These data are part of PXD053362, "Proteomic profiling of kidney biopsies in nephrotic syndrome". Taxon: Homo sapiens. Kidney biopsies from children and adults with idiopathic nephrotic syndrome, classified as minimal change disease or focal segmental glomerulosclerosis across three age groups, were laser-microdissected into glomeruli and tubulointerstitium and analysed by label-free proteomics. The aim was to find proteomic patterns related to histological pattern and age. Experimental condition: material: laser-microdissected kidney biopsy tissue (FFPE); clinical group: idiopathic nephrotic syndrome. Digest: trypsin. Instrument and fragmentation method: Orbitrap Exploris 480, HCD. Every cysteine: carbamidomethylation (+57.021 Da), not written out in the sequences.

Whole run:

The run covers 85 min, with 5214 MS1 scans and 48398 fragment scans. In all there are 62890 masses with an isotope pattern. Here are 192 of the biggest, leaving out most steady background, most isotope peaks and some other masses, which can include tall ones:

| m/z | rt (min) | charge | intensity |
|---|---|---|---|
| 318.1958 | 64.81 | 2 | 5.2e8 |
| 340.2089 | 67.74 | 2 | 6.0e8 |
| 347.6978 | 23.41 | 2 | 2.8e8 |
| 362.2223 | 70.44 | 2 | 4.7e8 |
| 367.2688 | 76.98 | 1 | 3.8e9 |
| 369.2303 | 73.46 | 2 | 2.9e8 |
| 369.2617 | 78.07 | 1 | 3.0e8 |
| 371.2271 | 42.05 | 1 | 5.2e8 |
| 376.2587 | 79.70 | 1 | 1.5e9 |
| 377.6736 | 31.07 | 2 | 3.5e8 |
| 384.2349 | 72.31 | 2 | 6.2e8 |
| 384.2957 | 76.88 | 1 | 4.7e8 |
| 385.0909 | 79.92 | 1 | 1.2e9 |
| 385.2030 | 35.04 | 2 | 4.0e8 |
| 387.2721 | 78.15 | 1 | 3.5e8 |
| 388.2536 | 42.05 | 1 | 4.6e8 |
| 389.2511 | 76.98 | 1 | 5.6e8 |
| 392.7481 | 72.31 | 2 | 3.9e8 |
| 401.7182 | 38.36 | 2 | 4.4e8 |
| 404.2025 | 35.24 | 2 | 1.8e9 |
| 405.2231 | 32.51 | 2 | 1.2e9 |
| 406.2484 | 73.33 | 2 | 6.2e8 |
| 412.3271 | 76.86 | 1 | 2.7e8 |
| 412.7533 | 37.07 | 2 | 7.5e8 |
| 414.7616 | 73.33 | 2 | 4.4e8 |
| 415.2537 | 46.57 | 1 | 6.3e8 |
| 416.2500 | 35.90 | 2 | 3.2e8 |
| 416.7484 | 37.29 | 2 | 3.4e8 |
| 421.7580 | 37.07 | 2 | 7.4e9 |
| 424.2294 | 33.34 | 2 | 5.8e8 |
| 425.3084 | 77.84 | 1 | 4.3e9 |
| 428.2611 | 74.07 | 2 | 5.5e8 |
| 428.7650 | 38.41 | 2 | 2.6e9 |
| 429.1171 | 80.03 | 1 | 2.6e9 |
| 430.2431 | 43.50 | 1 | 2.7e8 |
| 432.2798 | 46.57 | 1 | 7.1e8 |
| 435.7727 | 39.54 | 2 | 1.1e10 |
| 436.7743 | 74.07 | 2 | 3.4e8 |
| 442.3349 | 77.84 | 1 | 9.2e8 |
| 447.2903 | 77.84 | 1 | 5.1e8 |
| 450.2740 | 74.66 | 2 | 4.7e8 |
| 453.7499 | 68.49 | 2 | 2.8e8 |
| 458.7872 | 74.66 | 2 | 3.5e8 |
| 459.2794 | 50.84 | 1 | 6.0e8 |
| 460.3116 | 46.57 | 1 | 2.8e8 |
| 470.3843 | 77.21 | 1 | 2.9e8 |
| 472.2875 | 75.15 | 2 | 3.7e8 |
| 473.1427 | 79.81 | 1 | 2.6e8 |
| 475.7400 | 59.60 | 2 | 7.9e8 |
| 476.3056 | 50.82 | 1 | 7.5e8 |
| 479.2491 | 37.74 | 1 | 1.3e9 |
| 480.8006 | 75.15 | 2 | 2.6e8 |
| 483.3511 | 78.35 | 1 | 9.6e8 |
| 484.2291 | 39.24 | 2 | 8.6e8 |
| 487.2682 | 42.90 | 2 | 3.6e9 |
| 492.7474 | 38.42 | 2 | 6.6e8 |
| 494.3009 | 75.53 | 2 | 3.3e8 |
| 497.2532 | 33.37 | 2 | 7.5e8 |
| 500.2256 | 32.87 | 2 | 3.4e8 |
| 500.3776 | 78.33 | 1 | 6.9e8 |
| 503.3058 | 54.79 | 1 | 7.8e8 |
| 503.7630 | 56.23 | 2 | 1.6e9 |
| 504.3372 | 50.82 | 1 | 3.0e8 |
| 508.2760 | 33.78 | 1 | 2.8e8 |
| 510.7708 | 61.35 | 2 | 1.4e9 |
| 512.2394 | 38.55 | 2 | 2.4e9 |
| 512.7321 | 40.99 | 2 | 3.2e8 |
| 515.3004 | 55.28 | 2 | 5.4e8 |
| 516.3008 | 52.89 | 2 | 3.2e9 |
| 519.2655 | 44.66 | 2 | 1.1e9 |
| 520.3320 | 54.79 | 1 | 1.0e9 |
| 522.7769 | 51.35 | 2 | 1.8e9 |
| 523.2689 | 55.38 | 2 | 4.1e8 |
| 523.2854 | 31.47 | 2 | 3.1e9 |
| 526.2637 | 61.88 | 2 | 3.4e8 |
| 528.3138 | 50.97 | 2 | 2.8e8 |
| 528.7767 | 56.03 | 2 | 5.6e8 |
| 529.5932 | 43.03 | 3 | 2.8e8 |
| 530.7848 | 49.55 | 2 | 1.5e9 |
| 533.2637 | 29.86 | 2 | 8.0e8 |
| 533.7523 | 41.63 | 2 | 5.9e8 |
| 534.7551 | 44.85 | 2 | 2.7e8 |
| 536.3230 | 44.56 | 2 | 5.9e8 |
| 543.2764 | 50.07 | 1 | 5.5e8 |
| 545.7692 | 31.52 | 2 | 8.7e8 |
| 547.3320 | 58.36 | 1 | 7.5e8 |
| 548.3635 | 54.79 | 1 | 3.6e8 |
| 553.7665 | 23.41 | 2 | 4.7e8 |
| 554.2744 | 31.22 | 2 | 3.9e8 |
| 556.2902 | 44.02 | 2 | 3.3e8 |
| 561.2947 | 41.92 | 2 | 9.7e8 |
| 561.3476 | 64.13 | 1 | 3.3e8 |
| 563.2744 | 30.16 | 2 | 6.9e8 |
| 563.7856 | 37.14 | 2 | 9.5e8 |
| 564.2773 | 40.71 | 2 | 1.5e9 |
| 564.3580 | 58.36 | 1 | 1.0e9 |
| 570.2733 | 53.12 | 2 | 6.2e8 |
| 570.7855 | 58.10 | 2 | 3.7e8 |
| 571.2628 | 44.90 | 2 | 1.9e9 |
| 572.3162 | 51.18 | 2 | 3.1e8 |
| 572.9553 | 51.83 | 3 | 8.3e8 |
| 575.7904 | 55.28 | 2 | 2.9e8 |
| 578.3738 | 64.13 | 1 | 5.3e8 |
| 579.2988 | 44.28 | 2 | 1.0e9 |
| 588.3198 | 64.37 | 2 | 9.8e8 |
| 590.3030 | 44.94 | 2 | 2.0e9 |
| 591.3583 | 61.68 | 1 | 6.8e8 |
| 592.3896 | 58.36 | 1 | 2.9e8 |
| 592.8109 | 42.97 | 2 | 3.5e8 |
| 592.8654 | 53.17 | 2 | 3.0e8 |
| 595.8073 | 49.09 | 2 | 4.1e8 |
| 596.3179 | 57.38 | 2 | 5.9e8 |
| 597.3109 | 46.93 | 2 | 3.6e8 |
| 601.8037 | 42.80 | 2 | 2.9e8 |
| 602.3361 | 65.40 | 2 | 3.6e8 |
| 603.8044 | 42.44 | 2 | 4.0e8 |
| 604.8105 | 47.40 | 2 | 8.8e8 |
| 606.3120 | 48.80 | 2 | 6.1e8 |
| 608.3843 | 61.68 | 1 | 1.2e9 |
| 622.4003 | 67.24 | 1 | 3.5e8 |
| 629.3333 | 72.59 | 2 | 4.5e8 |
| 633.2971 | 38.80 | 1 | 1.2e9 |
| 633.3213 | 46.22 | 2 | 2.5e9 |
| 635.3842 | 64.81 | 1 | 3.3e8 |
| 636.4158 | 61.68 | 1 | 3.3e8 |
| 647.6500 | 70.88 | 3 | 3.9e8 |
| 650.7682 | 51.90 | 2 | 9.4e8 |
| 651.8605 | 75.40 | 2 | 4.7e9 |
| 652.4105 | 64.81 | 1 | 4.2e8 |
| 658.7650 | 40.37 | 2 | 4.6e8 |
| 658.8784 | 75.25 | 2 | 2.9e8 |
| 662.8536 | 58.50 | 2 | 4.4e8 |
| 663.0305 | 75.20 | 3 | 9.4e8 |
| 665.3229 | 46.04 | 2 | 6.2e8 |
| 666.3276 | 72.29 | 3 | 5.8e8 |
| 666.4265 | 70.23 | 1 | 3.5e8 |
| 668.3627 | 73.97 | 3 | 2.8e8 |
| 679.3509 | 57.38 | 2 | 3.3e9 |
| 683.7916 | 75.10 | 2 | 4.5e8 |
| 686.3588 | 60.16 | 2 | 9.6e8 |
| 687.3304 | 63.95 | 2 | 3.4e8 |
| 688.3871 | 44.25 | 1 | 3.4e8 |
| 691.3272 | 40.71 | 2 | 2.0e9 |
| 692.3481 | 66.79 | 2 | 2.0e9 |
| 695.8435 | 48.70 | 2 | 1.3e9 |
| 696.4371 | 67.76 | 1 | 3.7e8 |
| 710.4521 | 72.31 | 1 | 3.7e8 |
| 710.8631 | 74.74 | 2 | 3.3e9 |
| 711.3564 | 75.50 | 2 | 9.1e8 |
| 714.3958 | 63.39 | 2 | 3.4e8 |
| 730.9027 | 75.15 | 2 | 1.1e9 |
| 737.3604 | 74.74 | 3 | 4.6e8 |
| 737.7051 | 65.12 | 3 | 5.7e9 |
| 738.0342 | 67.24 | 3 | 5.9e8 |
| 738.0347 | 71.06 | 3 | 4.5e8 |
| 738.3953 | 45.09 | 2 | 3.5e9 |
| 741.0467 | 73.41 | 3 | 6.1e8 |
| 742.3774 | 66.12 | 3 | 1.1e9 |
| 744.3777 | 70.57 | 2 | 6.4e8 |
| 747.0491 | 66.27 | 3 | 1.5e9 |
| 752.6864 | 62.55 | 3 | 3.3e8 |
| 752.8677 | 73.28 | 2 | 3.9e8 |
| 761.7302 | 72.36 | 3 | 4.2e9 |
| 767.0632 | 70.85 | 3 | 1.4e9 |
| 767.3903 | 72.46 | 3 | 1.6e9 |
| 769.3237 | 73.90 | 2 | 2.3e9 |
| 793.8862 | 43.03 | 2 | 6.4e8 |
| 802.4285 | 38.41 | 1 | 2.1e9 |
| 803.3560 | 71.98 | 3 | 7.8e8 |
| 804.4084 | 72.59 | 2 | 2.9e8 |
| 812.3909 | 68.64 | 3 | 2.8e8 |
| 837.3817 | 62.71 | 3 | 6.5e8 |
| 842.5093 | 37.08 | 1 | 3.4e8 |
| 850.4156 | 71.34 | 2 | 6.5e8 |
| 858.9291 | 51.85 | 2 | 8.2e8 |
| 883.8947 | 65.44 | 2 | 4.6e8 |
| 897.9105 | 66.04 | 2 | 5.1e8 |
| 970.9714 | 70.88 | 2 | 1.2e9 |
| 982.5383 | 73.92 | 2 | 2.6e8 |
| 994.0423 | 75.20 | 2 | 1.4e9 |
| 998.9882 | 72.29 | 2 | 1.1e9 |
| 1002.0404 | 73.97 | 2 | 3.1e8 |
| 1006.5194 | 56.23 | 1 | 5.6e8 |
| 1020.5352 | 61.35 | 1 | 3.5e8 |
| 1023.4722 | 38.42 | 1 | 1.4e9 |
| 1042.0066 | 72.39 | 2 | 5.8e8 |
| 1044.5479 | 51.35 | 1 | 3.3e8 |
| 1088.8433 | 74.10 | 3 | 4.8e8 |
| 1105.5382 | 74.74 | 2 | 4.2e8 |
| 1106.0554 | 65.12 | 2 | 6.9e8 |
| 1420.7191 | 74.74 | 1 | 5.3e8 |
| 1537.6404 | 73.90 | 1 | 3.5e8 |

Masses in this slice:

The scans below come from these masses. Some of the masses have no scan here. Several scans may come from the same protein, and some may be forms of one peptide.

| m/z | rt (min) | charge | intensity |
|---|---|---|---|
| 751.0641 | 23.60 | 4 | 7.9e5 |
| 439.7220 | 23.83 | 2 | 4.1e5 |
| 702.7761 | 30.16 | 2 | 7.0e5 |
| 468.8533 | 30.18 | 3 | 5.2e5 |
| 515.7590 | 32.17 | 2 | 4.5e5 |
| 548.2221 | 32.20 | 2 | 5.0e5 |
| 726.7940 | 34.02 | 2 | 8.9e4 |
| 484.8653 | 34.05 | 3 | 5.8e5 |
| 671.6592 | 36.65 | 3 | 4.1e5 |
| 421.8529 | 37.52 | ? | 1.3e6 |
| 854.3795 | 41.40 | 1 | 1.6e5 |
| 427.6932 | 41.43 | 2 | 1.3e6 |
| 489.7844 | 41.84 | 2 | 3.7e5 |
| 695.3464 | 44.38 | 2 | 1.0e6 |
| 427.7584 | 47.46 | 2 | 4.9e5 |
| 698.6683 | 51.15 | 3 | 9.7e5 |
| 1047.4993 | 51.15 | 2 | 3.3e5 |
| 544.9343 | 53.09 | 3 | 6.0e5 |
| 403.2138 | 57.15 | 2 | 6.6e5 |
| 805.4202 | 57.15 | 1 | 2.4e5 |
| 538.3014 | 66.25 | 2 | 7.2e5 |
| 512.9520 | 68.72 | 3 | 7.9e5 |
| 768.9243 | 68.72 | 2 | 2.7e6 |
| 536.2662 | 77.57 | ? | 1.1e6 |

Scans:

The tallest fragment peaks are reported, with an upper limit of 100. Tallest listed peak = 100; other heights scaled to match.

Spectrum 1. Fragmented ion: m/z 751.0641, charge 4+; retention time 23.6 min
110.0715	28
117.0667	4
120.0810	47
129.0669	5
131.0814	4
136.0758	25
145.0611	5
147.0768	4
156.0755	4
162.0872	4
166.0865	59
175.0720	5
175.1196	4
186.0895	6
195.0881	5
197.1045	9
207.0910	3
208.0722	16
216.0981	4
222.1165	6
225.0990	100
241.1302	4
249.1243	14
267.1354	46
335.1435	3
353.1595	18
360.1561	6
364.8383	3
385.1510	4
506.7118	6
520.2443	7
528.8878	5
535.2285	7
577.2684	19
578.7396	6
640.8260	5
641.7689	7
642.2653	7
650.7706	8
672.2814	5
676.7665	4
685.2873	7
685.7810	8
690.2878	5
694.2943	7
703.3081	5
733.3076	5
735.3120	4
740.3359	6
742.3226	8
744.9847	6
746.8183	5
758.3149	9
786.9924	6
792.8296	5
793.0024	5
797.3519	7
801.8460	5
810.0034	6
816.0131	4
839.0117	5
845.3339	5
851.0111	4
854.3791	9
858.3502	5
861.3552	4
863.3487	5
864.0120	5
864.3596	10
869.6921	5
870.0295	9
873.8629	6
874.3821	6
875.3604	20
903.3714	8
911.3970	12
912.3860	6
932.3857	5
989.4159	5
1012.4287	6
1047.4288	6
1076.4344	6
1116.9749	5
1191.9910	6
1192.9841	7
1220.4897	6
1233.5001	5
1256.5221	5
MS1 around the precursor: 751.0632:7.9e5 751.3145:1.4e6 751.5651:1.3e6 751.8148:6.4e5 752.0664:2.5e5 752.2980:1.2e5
Rank 1: SHQSSYGQHGSGSSQSSGYGQHGSSSGQTF (0.99)
From: Filaggrin-2 (FLG2, Q5D862), a common contaminant
Fragment annotation: 110.0715 [imm(H)], 117.0667 [int GS-CO], 120.0810 [imm(F)], 136.0758 [imm(Y)], 145.0611 [int GS], 147.0768 [int SS-CO], 166.0865 [y1], 175.0720 [int SS], 186.0895 [int GQ], 195.0881 [int HG], 197.1045 [a2], 207.0910 [b2-H2O], 216.0981 [int QS], 225.0990 [b2], 249.1243 [y2-H2O], 267.1354 [y2], 335.1435 [b3-H2O], 353.1595 [b3], 360.1561 [int GSSQ], 506.7118 [b9(2+)], 535.2285 [b10(2+)], 578.7396 [b11(2+)], 641.7689 [b13-H2O(2+)], 642.2653 [b13-NH3(2+)], 650.7706 [b13(2+)], 672.2814 [b6-H2O], 685.2873 [b14-H2O(2+)], 685.7810 [b14-NH3(2+)], 690.2878 [b6], 694.2943 [b14(2+)], 735.3120 [y15-NH3(2+)], 746.8183 [p-NH3(4+)], 758.3149 [b15(2+)], 792.8296 [b16-H2O(2+)], 801.8460 [b16(2+)], 845.3339 [b17(2+)], 858.3502 [b8-NH3], 869.6921 [b27(3+)], 870.0295 [b27(3+)+i], 873.8629 [b18(2+)], 875.3604 [b8], 912.3860 [b28(3+)], 1012.4287 [b9]

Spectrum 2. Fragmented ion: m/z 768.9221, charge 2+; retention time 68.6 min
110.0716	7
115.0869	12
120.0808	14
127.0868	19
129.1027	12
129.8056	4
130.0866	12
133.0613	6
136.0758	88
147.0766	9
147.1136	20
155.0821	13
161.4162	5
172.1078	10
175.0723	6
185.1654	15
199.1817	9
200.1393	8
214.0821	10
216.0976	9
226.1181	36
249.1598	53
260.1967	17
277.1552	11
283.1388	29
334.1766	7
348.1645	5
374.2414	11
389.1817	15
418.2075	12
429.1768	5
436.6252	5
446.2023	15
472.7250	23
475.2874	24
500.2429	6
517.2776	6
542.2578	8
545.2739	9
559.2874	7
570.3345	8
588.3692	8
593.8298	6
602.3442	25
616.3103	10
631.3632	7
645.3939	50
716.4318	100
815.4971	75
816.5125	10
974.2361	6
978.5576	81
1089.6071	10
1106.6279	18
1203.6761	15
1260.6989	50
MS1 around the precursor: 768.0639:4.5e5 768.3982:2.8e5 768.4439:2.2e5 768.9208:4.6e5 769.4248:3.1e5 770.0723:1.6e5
Rank 1: YLGPQYVAGITNLK (0.99)
From: Lactotransferrin (LTF, P02788)
Fragment annotation: 127.0868 [int GP-CO], 129.1027 [y1-H2O], 130.0866 [y1-NH3], 136.0758 [imm(Y)], 147.1136 [y1], 155.0821 [int GP], 216.0976 [int TN], 226.1181 [int PQ], 249.1598 [a2], 260.1967 [y2], 277.1552 [b2], 283.1388 [int GPQ], 334.1766 [b3], 374.2414 [y3], 389.1817 [int PQY], 446.2023 [int GPQY], 475.2874 [y4], 542.2578 [b5-NH3], 559.2874 [b5], 588.3692 [y5], 593.8298 [y11-NH3(2+)], 602.3442 [y11(2+)], 616.3103 [int PQYVAG], 645.3939 [y6], 716.4318 [y7], 815.4971 [y8], 978.5576 [y9], 1089.6071 [y10-NH3], 1106.6279 [y10], 1203.6761 [y11], 1260.6989 [y12]

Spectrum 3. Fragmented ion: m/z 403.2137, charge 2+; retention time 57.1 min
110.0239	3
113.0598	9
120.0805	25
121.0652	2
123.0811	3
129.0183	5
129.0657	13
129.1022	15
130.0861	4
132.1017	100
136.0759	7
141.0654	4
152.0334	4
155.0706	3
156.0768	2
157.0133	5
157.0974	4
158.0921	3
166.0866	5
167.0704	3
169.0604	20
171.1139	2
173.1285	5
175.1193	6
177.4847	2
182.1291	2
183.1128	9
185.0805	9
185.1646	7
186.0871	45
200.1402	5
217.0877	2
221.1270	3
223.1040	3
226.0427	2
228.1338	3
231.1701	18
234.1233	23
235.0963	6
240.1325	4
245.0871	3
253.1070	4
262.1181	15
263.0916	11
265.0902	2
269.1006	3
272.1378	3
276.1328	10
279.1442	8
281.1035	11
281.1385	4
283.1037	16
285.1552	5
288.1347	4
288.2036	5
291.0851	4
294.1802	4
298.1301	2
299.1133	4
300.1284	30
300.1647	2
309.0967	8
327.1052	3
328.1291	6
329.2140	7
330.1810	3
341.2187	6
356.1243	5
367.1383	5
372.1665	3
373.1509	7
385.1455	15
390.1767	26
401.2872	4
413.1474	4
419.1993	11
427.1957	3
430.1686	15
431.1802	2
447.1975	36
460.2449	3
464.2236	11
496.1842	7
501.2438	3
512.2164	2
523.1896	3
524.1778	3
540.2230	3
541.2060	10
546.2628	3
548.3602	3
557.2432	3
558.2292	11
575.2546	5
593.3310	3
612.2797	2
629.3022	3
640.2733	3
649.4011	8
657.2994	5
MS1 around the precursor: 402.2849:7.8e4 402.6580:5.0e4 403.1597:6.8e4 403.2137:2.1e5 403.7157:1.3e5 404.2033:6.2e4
Rank 1: GQNFQVL (0.90)
From: Protein-glutamine gamma-glutamyltransferase E (TGM3, Q08188)
Fragment annotation: 120.0805 [imm(F)], 132.1017 [y1], 158.0921 [a2], 169.0604 [b2-NH3], 186.0871 [b2], 200.1402 [int QV-CO], 228.1338 [int QV], 231.1701 [y2], 234.1233 [int NF-CO], 262.1181 [int NF], 272.1378 [a3], 276.1328 [int FQ], 283.1037 [b3-NH3], 300.1284 [b3], 341.2187 [y3-H2O], 390.1767 [int QNF], 430.1686 [b4-NH3], 447.1975 [b4], 557.2432 [b5-H2O], 558.2292 [b5-NH3], 575.2546 [b5], 657.2994 [b6-NH3]

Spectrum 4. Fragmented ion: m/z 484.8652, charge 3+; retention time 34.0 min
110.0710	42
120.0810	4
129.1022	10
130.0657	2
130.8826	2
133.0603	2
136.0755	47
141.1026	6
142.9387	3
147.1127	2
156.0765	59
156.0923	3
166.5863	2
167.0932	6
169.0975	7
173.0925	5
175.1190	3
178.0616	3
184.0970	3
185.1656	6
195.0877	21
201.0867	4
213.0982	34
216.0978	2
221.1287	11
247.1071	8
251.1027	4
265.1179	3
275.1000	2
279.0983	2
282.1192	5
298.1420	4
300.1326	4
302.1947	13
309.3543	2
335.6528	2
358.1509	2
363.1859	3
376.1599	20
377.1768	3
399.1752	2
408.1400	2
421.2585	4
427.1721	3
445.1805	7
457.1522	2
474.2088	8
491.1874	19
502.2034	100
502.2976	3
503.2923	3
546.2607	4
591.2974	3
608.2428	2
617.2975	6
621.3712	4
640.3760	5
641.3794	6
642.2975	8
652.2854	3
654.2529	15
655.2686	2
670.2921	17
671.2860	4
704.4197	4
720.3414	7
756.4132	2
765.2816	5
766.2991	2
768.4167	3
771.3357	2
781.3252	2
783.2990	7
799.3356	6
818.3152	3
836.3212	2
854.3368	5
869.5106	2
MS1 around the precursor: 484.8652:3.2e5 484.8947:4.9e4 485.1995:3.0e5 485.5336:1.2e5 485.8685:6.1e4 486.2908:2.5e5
Rank 1: HGSYGPAEYDYGH (0.99)
From: Filaggrin-2 (FLG2, Q5D862), a common contaminant
Fragment annotation: 110.0710 [imm(H)], 136.0755 [imm(Y)], 141.1026 [int PA-CO], 156.0765 [y1], 167.0932 [a2], 169.0975 [int PA], 173.0925 [int AE-CO], 195.0877 [b2], 201.0867 [int AE], 213.0982 [y2], 251.1027 [int SY], 279.0983 [int YD], 282.1192 [b3], 298.1420 [int PAE], 300.1326 [b6(2+)], 335.6528 [b7(2+)], 358.1509 [y3-H2O], 376.1599 [y3], 408.1400 [int EYD], 427.1721 [b4-H2O], 445.1805 [b4], 474.2088 [a5], 491.1874 [y4], 502.2034 [b5], 642.2975 [a7], 652.2854 [b7-H2O], 654.2529 [y5], 670.2921 [b7], 765.2816 [y6-H2O], 771.3357 [a8], 781.3252 [b8-H2O], 783.2990 [y6], 799.3356 [b8], 836.3212 [y7-H2O], 854.3368 [y7]

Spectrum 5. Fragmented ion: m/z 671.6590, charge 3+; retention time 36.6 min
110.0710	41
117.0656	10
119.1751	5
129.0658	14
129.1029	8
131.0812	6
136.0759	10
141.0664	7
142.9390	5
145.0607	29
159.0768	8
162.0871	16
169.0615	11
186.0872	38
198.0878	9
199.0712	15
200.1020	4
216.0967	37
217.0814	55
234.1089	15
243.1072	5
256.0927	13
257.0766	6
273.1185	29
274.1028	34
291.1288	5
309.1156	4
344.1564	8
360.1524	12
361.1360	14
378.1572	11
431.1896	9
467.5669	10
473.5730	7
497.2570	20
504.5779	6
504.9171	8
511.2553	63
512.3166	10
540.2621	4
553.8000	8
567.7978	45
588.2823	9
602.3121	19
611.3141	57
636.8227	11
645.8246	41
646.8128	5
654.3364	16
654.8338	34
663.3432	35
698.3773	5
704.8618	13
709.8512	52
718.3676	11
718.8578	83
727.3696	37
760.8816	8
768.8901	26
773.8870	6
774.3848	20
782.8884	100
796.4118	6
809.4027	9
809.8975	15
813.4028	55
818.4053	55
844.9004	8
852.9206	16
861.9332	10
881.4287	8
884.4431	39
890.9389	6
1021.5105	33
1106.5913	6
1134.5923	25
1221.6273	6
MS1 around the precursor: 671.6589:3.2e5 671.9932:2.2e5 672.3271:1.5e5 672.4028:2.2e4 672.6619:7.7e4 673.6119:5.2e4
Rank 1: RLLEGEDAHLSSQQASGQS (0.99)
From: Keratin, type I cytoskeletal 16 (KRT16, P08779) (or a close relative), a common contaminant
Fragment annotation: 110.0710 [imm(H)], 117.0656 [int SG-CO], 131.0812 [int AS-CO], 141.0664 [int AS-H2O], 145.0607 [int SG], 159.0768 [int AS], 186.0872 [int GQ], 200.1020 [int QA], 216.0967 [y2-H2O], 217.0814 [y2-NH3], 234.1089 [y2], 273.1185 [y3-H2O], 274.1028 [y3-NH3], 291.1288 [y3], 344.1564 [int SQQ], 360.1524 [y4-H2O], 361.1360 [y4-NH3], 378.1572 [y4], 431.1896 [y5-H2O], 511.2553 [b9(2+)], 512.3166 [b4], 567.7978 [b10(2+)], 602.3121 [b11-H2O(2+)], 611.3141 [b11(2+)], 645.8246 [b12-H2O(2+)], 654.8338 [b12(2+)], 698.3773 [b6], 709.8512 [b13-H2O(2+)], 718.8578 [b13(2+)], 773.8870 [b14-H2O(2+)], 774.3848 [b14-NH3(2+)], 782.8884 [b14(2+)], 809.4027 [b15-H2O(2+)], 809.8975 [b15-NH3(2+)], 813.4028 [b7], 818.4053 [b15(2+)], 852.9206 [b16-H2O(2+)], 861.9332 [b16(2+)], 881.4287 [b17-H2O(2+)], 884.4431 [b8], 1021.5105 [b9], 1106.5913 [a10], 1134.5923 [b10], 1221.6273 [b11]

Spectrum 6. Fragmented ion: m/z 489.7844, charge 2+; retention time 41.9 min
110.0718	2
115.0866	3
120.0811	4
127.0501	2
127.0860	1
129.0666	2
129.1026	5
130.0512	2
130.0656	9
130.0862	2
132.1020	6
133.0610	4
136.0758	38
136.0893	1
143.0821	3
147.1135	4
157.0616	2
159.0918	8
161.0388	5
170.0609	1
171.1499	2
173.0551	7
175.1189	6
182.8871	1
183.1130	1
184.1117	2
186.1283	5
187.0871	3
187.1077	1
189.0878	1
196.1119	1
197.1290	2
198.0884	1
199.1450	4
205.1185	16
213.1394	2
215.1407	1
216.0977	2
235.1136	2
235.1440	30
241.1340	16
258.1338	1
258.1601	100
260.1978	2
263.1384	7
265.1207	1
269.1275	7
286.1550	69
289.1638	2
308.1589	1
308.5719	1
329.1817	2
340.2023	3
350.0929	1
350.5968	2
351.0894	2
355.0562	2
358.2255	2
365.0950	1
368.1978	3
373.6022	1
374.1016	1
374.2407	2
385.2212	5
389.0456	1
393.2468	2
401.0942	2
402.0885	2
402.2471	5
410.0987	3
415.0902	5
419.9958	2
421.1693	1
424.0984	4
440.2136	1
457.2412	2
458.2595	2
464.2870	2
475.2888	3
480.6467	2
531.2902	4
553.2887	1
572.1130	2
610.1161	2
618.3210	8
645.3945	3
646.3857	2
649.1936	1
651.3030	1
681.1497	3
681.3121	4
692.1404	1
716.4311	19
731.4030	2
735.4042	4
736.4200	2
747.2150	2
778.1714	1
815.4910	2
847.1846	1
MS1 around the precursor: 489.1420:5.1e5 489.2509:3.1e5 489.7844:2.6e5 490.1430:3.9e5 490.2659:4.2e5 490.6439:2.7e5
Relative to scan 2, this peptide measures about 558.28 Da lighter. Shared peaks include that scan's y1, y2, y3, y4, y6 and y7.
Rank 1: YVAGITNLK (0.95)
From: Lactotransferrin (LTF, P02788)
Fragment annotation: 129.1026 [y1-H2O], 130.0862 [y1-NH3], 136.0758 [imm(Y)], 147.1135 [y1], 235.1440 [a2], 260.1978 [y2], 263.1384 [b2], 329.1817 [int ITN], 374.2407 [y3], 458.2595 [y4-NH3], 475.2888 [y4], 645.3945 [y6], 716.4311 [y7]

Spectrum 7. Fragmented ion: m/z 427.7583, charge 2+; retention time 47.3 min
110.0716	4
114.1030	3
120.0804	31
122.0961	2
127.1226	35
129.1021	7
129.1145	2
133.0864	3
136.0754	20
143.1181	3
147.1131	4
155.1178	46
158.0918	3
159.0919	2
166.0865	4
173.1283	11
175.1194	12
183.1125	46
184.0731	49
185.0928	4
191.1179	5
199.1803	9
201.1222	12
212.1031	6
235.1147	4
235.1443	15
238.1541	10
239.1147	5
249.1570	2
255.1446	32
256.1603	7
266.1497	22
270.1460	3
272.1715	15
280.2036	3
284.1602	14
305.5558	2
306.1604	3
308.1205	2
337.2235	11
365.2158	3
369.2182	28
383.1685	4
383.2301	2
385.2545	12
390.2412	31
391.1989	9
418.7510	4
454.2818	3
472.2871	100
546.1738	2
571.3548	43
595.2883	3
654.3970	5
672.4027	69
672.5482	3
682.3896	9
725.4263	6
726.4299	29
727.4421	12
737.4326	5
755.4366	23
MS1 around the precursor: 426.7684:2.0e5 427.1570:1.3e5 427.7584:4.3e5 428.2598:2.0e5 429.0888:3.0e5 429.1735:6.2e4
Rank 1: VPSVLSPR (0.95)
From: Nidogen-1 (NID1, P14543)
Fragment annotation: 129.1145 [imm(R)], 158.0918 [y1-NH3], 175.1194 [y1], 255.1446 [y2-NH3], 266.1497 [b3-H2O], 272.1715 [y2], 284.1602 [b3], 365.2158 [b4-H2O], 369.2182 [y7-H2O(2+)], 383.2301 [b4], 418.7510 [p-H2O(2+)], 454.2818 [y4-H2O], 472.2871 [y4], 571.3548 [y5], 737.4326 [y7-H2O], 755.4366 [y7]

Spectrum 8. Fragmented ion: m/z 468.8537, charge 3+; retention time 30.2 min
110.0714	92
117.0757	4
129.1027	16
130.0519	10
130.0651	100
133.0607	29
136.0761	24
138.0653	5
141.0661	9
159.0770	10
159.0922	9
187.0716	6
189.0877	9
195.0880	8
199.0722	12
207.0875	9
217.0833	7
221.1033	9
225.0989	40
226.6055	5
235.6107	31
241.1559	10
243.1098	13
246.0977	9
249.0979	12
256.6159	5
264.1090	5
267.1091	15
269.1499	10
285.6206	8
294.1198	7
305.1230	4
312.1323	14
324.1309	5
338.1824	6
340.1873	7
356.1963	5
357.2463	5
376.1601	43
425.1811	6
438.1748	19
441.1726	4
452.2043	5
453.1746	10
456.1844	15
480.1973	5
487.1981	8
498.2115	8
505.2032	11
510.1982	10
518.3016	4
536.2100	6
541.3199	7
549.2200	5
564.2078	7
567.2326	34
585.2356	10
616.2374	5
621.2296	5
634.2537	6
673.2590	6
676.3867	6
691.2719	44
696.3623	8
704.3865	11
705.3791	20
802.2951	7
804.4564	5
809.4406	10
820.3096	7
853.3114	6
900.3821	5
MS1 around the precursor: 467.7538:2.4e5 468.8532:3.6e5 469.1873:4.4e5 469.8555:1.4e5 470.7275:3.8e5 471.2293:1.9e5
Rank 1: HSSWSEGEEHGY (0.99)
From: Filaggrin-2 (FLG2, Q5D862), a common contaminant
Fragment annotation: 110.0714 [imm(H)], 136.0761 [imm(Y)], 159.0770 [int EG-CO], 159.0922 [imm(W)], 187.0716 [int EG], 189.0877 [int SE-CO], 195.0880 [int HG], 199.0722 [int SE-H2O], 207.0875 [b2-H2O], 217.0833 [int SE], 225.0989 [b2], 249.0979 [int EH-H2O], 267.1091 [int EH], 294.1198 [b3-H2O], 312.1323 [b3], 324.1309 [int EHG], 376.1601 [y3], 453.1746 [int GEEH], 480.1973 [b4-H2O], 487.1981 [y4-H2O], 498.2115 [b4], 505.2032 [y4], 567.2326 [b5-H2O], 585.2356 [b5], 616.2374 [y5-H2O], 634.2537 [y5], 673.2590 [y6-H2O], 691.2719 [y6], 802.2951 [y7-H2O], 820.3096 [y7]

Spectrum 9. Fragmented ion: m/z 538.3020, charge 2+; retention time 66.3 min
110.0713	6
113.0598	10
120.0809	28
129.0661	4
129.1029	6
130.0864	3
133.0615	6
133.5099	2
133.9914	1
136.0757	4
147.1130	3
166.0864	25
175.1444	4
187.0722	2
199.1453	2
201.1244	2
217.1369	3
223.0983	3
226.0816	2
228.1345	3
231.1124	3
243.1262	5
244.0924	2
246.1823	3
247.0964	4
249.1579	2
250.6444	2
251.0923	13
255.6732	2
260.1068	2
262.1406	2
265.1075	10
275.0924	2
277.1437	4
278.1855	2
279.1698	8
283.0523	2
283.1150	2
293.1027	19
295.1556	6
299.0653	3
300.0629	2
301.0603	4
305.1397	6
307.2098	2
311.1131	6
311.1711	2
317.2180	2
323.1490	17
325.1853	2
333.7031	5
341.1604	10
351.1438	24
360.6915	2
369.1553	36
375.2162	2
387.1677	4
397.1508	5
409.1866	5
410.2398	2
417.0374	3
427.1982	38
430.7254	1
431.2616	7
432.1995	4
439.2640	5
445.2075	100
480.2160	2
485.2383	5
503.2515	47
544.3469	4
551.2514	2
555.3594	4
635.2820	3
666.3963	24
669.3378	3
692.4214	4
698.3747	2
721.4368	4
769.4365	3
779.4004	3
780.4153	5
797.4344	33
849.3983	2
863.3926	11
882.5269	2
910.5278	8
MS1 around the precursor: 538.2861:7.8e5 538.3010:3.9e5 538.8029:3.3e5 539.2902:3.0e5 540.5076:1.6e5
Rank 1: KPVNVQMLF (0.90)
From: Protein-glutamine gamma-glutamyltransferase E (TGM3, Q08188)
Fragment annotation: 120.0809 [imm(F)], 166.0864 [y1], 279.1698 [y2], 307.2098 [b3-H2O], 311.1711 [int PVN], 325.1853 [b6-NH3(2+)], 333.7031 [b6(2+)], 410.2398 [int PVNV], 439.2640 [b4], 666.3963 [b6], 669.3378 [int PVNVQM], 769.4365 [a7], 780.4153 [b7-NH3], 797.4344 [b7], 882.5269 [a8], 910.5278 [b8]

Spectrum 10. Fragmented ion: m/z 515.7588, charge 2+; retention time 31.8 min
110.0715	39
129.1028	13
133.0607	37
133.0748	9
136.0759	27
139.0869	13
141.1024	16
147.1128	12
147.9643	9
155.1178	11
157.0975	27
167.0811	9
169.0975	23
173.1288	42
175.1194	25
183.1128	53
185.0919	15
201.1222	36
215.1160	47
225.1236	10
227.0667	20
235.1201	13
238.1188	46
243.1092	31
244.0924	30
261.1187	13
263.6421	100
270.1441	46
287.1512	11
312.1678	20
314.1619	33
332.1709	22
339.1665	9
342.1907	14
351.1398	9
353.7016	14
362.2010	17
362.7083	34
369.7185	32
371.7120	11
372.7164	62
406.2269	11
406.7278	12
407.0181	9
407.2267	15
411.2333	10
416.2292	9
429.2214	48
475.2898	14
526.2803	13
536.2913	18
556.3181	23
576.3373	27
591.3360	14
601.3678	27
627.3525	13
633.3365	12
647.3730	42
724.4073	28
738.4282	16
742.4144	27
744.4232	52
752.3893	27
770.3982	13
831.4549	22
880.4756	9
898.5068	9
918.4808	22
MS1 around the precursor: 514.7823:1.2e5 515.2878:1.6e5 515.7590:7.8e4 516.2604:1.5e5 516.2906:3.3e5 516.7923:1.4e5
Rank 1: HPPPPPFQN (0.99)
From: Proline-rich protein 4 (PRR4, Q16378)
Fragment annotation: 110.0715 [imm(H)], 133.0607 [y1], 215.1160 [b4(2+)], 235.1201 [b2], 243.1092 [y2-H2O], 244.0924 [y2-NH3], 261.1187 [y2], 263.6421 [b5(2+)], 312.1678 [b6(2+)], 314.1619 [b3-H2O], 332.1709 [b3], 429.2214 [b4], 526.2803 [b5], 633.3365 [int PPPPPF], 752.3893 [b7-H2O], 770.3982 [b7]

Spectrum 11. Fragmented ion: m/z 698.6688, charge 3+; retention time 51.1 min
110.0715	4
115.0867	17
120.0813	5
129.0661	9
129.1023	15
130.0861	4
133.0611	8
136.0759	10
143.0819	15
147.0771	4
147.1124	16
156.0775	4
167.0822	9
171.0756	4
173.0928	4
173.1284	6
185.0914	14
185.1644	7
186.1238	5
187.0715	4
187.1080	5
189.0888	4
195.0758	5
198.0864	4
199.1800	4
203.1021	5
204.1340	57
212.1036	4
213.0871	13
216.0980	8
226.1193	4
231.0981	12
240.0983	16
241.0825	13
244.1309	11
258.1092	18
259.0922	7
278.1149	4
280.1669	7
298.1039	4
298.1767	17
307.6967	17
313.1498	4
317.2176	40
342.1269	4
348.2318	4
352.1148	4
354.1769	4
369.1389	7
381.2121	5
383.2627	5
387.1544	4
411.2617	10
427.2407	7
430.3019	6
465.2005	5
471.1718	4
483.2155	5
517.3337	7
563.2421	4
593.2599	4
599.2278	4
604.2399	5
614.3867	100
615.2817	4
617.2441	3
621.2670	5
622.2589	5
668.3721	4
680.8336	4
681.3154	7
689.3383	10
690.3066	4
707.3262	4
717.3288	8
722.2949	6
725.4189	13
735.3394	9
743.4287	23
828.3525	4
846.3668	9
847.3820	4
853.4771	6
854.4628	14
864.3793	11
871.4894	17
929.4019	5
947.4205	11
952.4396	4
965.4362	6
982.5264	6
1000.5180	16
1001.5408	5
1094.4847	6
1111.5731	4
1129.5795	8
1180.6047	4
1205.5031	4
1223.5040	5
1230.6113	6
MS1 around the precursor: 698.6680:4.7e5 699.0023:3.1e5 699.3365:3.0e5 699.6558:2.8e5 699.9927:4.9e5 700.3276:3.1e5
Rank 1: AATSSM[Oxidation]GLETEEQEPSIIGK (0.99)
From: Protein-glutamine gamma-glutamyltransferase E (TGM3, Q08188)
Fragment annotation: 115.0867 [a2], 129.1023 [y1-H2O], 130.0861 [y1-NH3], 143.0819 [b2], 147.1124 [y1], 167.0822 [int PS-H2O], 171.0756 [int TS-H2O], 173.0928 [int AT], 185.0914 [int PS], 186.1238 [y2-H2O], 187.1080 [y2-NH3], 189.0888 [int TS], 203.1021 [int ET-CO], 204.1340 [y2], 213.0871 [int ET-H2O], 226.1193 [b3-H2O], 231.0981 [int ET], 240.0983 [int EQ-H2O], 241.0825 [int EE-H2O], 244.1309 [b3], 258.1092 [int EQ], 259.0922 [int EE], 280.1669 [int PSI-H2O], 298.1767 [int PSI], 307.6967 [y6(2+)], 313.1498 [b4-H2O], 317.2176 [y3], 411.2617 [int PSII], 427.2407 [y8-H2O(2+)], 430.3019 [y4], 517.3337 [y5], 604.2399 [b7-H2O], 614.3867 [y6], 622.2589 [b7], 717.3288 [b8-H2O], 725.4189 [y7-H2O], 735.3394 [b8], 743.4287 [y7], 846.3668 [b9-H2O], 853.4771 [y8-H2O], 854.4628 [y8-NH3], 864.3793 [b9], 871.4894 [y8], 947.4205 [b10-H2O], 965.4362 [b10], 982.5264 [y9-H2O], 1000.5180 [y9], 1094.4847 [b11], 1111.5731 [y10-H2O], 1129.5795 [y10], 1205.5031 [b12-H2O], 1223.5040 [b12], 1230.6113 [y11]

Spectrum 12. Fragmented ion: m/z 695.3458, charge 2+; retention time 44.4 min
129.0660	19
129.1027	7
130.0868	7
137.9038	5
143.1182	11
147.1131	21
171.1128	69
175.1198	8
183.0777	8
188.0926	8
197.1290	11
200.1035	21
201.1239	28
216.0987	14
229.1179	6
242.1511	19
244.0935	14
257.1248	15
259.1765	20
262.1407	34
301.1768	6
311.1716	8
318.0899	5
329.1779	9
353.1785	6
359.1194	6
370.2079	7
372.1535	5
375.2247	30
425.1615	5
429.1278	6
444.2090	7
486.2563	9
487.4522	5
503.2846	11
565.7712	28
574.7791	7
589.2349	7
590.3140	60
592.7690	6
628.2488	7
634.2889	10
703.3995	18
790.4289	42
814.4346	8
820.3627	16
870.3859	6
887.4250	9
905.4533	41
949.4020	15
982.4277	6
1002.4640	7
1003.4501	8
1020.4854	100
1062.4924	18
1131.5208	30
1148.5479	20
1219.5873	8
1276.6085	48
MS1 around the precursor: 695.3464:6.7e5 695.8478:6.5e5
Rank 1: LGAQDDSLSQIDK (0.99)
From: Serpin B7 (SERPINB7, O75635)
Fragment annotation: 129.0660 [int GA], 129.1027 [y1-H2O], 130.0868 [y1-NH3], 143.1182 [a2], 147.1131 [y1], 171.1128 [b2], 200.1035 [int AQ], 201.1239 [int SL], 216.0987 [int SQ], 229.1179 [int ID], 242.1511 [b3], 244.0935 [int QD], 257.1248 [int GAQ], 262.1407 [y2], 353.1785 [b4-NH3], 359.1194 [int QDD], 370.2079 [b4], 372.1535 [int GAQD], 375.2247 [y3], 444.2090 [int SQID], 486.2563 [y4-NH3], 503.2846 [y4], 565.7712 [y10-H2O(2+)], 574.7791 [y10(2+)], 590.3140 [y5], 703.3995 [y6], 790.4289 [y7], 870.3859 [b9-NH3], 887.4250 [b9], 905.4533 [y8], 1002.4640 [y9-H2O], 1003.4501 [y9-NH3], 1020.4854 [y9], 1131.5208 [y10-NH3], 1148.5479 [y10], 1219.5873 [y11], 1276.6085 [y12]

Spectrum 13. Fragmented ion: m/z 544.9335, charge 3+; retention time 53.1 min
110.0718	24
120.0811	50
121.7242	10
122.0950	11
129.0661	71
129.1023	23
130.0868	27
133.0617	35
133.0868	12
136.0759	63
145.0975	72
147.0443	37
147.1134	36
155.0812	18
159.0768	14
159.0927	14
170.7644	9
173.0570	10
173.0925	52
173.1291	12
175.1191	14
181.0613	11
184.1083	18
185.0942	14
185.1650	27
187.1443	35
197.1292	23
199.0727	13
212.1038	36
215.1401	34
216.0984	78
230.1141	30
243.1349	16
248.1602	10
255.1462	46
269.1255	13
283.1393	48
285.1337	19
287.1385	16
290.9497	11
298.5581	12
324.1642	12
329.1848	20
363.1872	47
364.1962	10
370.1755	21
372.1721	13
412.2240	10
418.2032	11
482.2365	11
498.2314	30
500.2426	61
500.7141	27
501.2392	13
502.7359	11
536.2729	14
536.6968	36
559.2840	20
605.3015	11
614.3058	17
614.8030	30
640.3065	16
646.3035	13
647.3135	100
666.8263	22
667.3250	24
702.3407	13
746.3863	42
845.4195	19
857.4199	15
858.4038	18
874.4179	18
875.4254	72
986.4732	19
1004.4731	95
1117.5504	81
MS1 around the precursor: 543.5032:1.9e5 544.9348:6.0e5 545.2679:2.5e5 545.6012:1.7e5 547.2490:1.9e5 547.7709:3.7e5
Rank 1: GATASQLEEVFHSEK (0.99)
From: Serpin B13 (SERPINB13, Q9UIV8)
Fragment annotation: 110.0718 [imm(H)], 120.0811 [imm(F)], 129.0661 [b2], 129.1023 [y1-H2O], 130.0868 [y1-NH3], 147.1134 [y1], 159.0768 [int AS], 173.0925 [y3-H2O(2+)], 212.1038 [b3-H2O], 215.1401 [int LE-CO], 216.0984 [int SQ], 230.1141 [b3], 243.1349 [int LE], 283.1393 [b4-H2O], 285.1337 [int FH], 324.1642 [y5(2+)], 329.1848 [int SQL], 363.1872 [y3], 370.1755 [b5-H2O], 482.2365 [y4-H2O], 498.2314 [b6-H2O], 500.2426 [y4], 502.7359 [y8(2+)], 559.2840 [y9(2+)], 614.3058 [y10-H2O(2+)], 614.8030 [y10-NH3(2+)], 647.3135 [y5], 666.8263 [y11(2+)], 667.3250 [y11(2+)+i], 702.3407 [y12(2+)], 746.3863 [y6], 857.4199 [y7-H2O], 858.4038 [y7-NH3], 875.4254 [y7], 986.4732 [b10], 1004.4731 [y8], 1117.5504 [y9]

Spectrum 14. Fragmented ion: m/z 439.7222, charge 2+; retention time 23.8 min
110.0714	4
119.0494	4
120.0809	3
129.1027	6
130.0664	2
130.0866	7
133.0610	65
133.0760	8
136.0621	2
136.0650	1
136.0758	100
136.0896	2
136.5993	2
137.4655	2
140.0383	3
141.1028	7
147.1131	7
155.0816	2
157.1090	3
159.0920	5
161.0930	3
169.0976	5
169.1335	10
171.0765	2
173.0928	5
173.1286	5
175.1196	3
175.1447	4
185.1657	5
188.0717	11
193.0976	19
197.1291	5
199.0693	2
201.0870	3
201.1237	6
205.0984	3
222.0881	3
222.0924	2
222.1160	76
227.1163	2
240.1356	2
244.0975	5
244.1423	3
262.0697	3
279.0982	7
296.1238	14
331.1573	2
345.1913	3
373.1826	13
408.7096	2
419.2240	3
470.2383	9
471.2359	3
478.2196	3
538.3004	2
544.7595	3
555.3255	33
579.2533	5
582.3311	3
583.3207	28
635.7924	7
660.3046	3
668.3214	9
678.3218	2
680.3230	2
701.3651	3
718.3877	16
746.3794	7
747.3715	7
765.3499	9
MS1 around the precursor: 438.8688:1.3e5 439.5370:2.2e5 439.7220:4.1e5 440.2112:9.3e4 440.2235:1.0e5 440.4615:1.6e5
Rank 1: RSEPIYN (0.90)
From: Keratinocyte proline-rich protein (KPRP, Q5T749) (or a close relative), a common contaminant
Fragment annotation: 133.0610 [y1], 136.0758 [imm(Y)], 227.1163 [b2-NH3], 244.1423 [b2], 279.0982 [y2-NH3], 296.1238 [y2], 345.1913 [a3], 373.1826 [b3], 470.2383 [b4], 555.3255 [a5], 583.3207 [b5], 718.3877 [a6], 746.3794 [b6]

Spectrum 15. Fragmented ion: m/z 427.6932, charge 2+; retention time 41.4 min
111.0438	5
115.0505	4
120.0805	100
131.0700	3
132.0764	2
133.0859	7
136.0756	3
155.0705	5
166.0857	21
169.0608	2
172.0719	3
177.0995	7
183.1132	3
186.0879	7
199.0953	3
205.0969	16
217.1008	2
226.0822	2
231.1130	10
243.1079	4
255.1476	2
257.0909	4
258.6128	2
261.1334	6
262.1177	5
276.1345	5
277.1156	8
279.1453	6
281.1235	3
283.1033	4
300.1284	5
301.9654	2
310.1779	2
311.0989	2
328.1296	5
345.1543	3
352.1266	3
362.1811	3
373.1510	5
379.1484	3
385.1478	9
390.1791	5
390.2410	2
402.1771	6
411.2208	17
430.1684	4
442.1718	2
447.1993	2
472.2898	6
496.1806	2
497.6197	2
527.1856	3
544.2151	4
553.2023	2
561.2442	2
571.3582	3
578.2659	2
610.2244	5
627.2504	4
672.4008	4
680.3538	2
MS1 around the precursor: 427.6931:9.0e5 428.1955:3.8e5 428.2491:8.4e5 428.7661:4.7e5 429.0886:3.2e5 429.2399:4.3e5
Rank 1: FGGQGNQF (0.98)
From: Filaggrin-2 (FLG2, Q5D862), a common contaminant
Fragment annotation: 115.0505 [int GG], 120.0805 [imm(F)], 166.0857 [y1], 172.0719 [int GN], 177.0995 [a2], 186.0879 [int GQ], 205.0969 [b2], 243.1079 [int NQ], 262.1177 [b3], 276.1345 [y2-H2O], 277.1156 [y2-NH3], 300.1284 [int QGN], 362.1811 [a4], 373.1510 [b4-NH3], 390.1791 [b4], 430.1684 [b5-NH3], 447.1993 [b5], 544.2151 [b6-NH3], 561.2442 [b6]

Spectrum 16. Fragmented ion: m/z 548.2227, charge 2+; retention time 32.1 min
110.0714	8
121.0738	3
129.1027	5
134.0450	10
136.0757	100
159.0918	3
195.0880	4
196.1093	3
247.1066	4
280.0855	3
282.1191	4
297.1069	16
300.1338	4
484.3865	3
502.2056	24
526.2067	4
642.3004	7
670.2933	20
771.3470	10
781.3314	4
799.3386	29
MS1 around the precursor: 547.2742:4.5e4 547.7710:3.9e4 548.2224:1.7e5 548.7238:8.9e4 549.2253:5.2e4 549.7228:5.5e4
Against scan 4, this peptide measures about 357.14 Da lighter. Shared peaks include scan 4's b2, b3, b5, b6(2+), b7 and b8. Shifted by that mass: scan 4's y4 to 134.0450 (y1 here), y5 to 297.1069 (y2 here).
Rank 1: HGSYGPAEYD (0.99)
From: Filaggrin-2 (FLG2, Q5D862), a common contaminant
Fragment annotation: 110.0714 [imm(H)], 134.0450 [y1], 136.0757 [imm(Y)], 195.0880 [b2], 282.1191 [b3], 297.1069 [y2], 300.1338 [b6(2+)], 502.2056 [b5], 642.3004 [a7], 670.2933 [b7], 771.3470 [a8], 781.3314 [b8-H2O], 799.3386 [b8]

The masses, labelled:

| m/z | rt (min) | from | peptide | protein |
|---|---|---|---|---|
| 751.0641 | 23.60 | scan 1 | SHQSSYGQHGSGSSQSSGYGQHGSSSGQTF | FLG2, a contaminant |
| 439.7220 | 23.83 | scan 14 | RSEPIYN | KPRP (or a close relative), a contaminant |
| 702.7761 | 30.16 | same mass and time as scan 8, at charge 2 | HSSWSEGEEHGY | FLG2, a contaminant |
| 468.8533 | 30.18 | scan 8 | HSSWSEGEEHGY | FLG2, a contaminant |
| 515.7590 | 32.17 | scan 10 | HPPPPPFQN | PRR4 |
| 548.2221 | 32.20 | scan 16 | HGSYGPAEYD | FLG2, a contaminant |
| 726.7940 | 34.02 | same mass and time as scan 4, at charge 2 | HGSYGPAEYDYGH | FLG2, a contaminant |
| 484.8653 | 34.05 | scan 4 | HGSYGPAEYDYGH | FLG2, a contaminant |
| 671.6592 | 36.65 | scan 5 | RLLEGEDAHLSSQQASGQS | KRT16 (or a close relative), a contaminant |
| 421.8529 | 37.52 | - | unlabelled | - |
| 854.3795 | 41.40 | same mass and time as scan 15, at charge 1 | FGGQGNQF | FLG2, a contaminant |
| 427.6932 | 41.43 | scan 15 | FGGQGNQF | FLG2, a contaminant |
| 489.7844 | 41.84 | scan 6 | YVAGITNLK | LTF |
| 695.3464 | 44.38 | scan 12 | LGAQDDSLSQIDK | SERPINB7 |
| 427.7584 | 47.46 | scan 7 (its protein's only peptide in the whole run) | VPSVLSPR | NID1 (rests on one peptide) |
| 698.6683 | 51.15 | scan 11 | AATSSM[Oxidation]GLETEEQEPSIIGK | TGM3 |
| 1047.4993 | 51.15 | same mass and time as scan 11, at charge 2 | AATSSM[Oxidation]GLETEEQEPSIIGK | TGM3 |
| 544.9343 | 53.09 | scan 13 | GATASQLEEVFHSEK | SERPINB13 |
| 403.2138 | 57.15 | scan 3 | GQNFQVL | TGM3 |
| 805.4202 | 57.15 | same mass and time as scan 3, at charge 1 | GQNFQVL | TGM3 |
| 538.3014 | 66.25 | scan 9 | KPVNVQMLF | TGM3 |
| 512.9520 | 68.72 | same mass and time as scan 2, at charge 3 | YLGPQYVAGITNLK | LTF |
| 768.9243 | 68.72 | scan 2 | YLGPQYVAGITNLK | LTF |
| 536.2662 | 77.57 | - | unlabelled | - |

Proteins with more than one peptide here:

- Scans 1, 4, 8, 15 and 16: 5 peptides of Filaggrin-2 (FLG2, Q5D862), a common contaminant. These scans cover residues 131-142, 303-310, 917-946 and 2346-2358 of its 2391 residues.
- Scans 2 and 6: 2 peptides of Lactotransferrin (LTF, P02788). These scans cover residues 681-694 of its 710 residues.
- Scans 3, 9 and 11: 3 peptides of Protein-glutamine gamma-glutamyltransferase E (TGM3, Q08188). These scans cover residues 35-41, 467-486 and 609-617 of its 693 residues.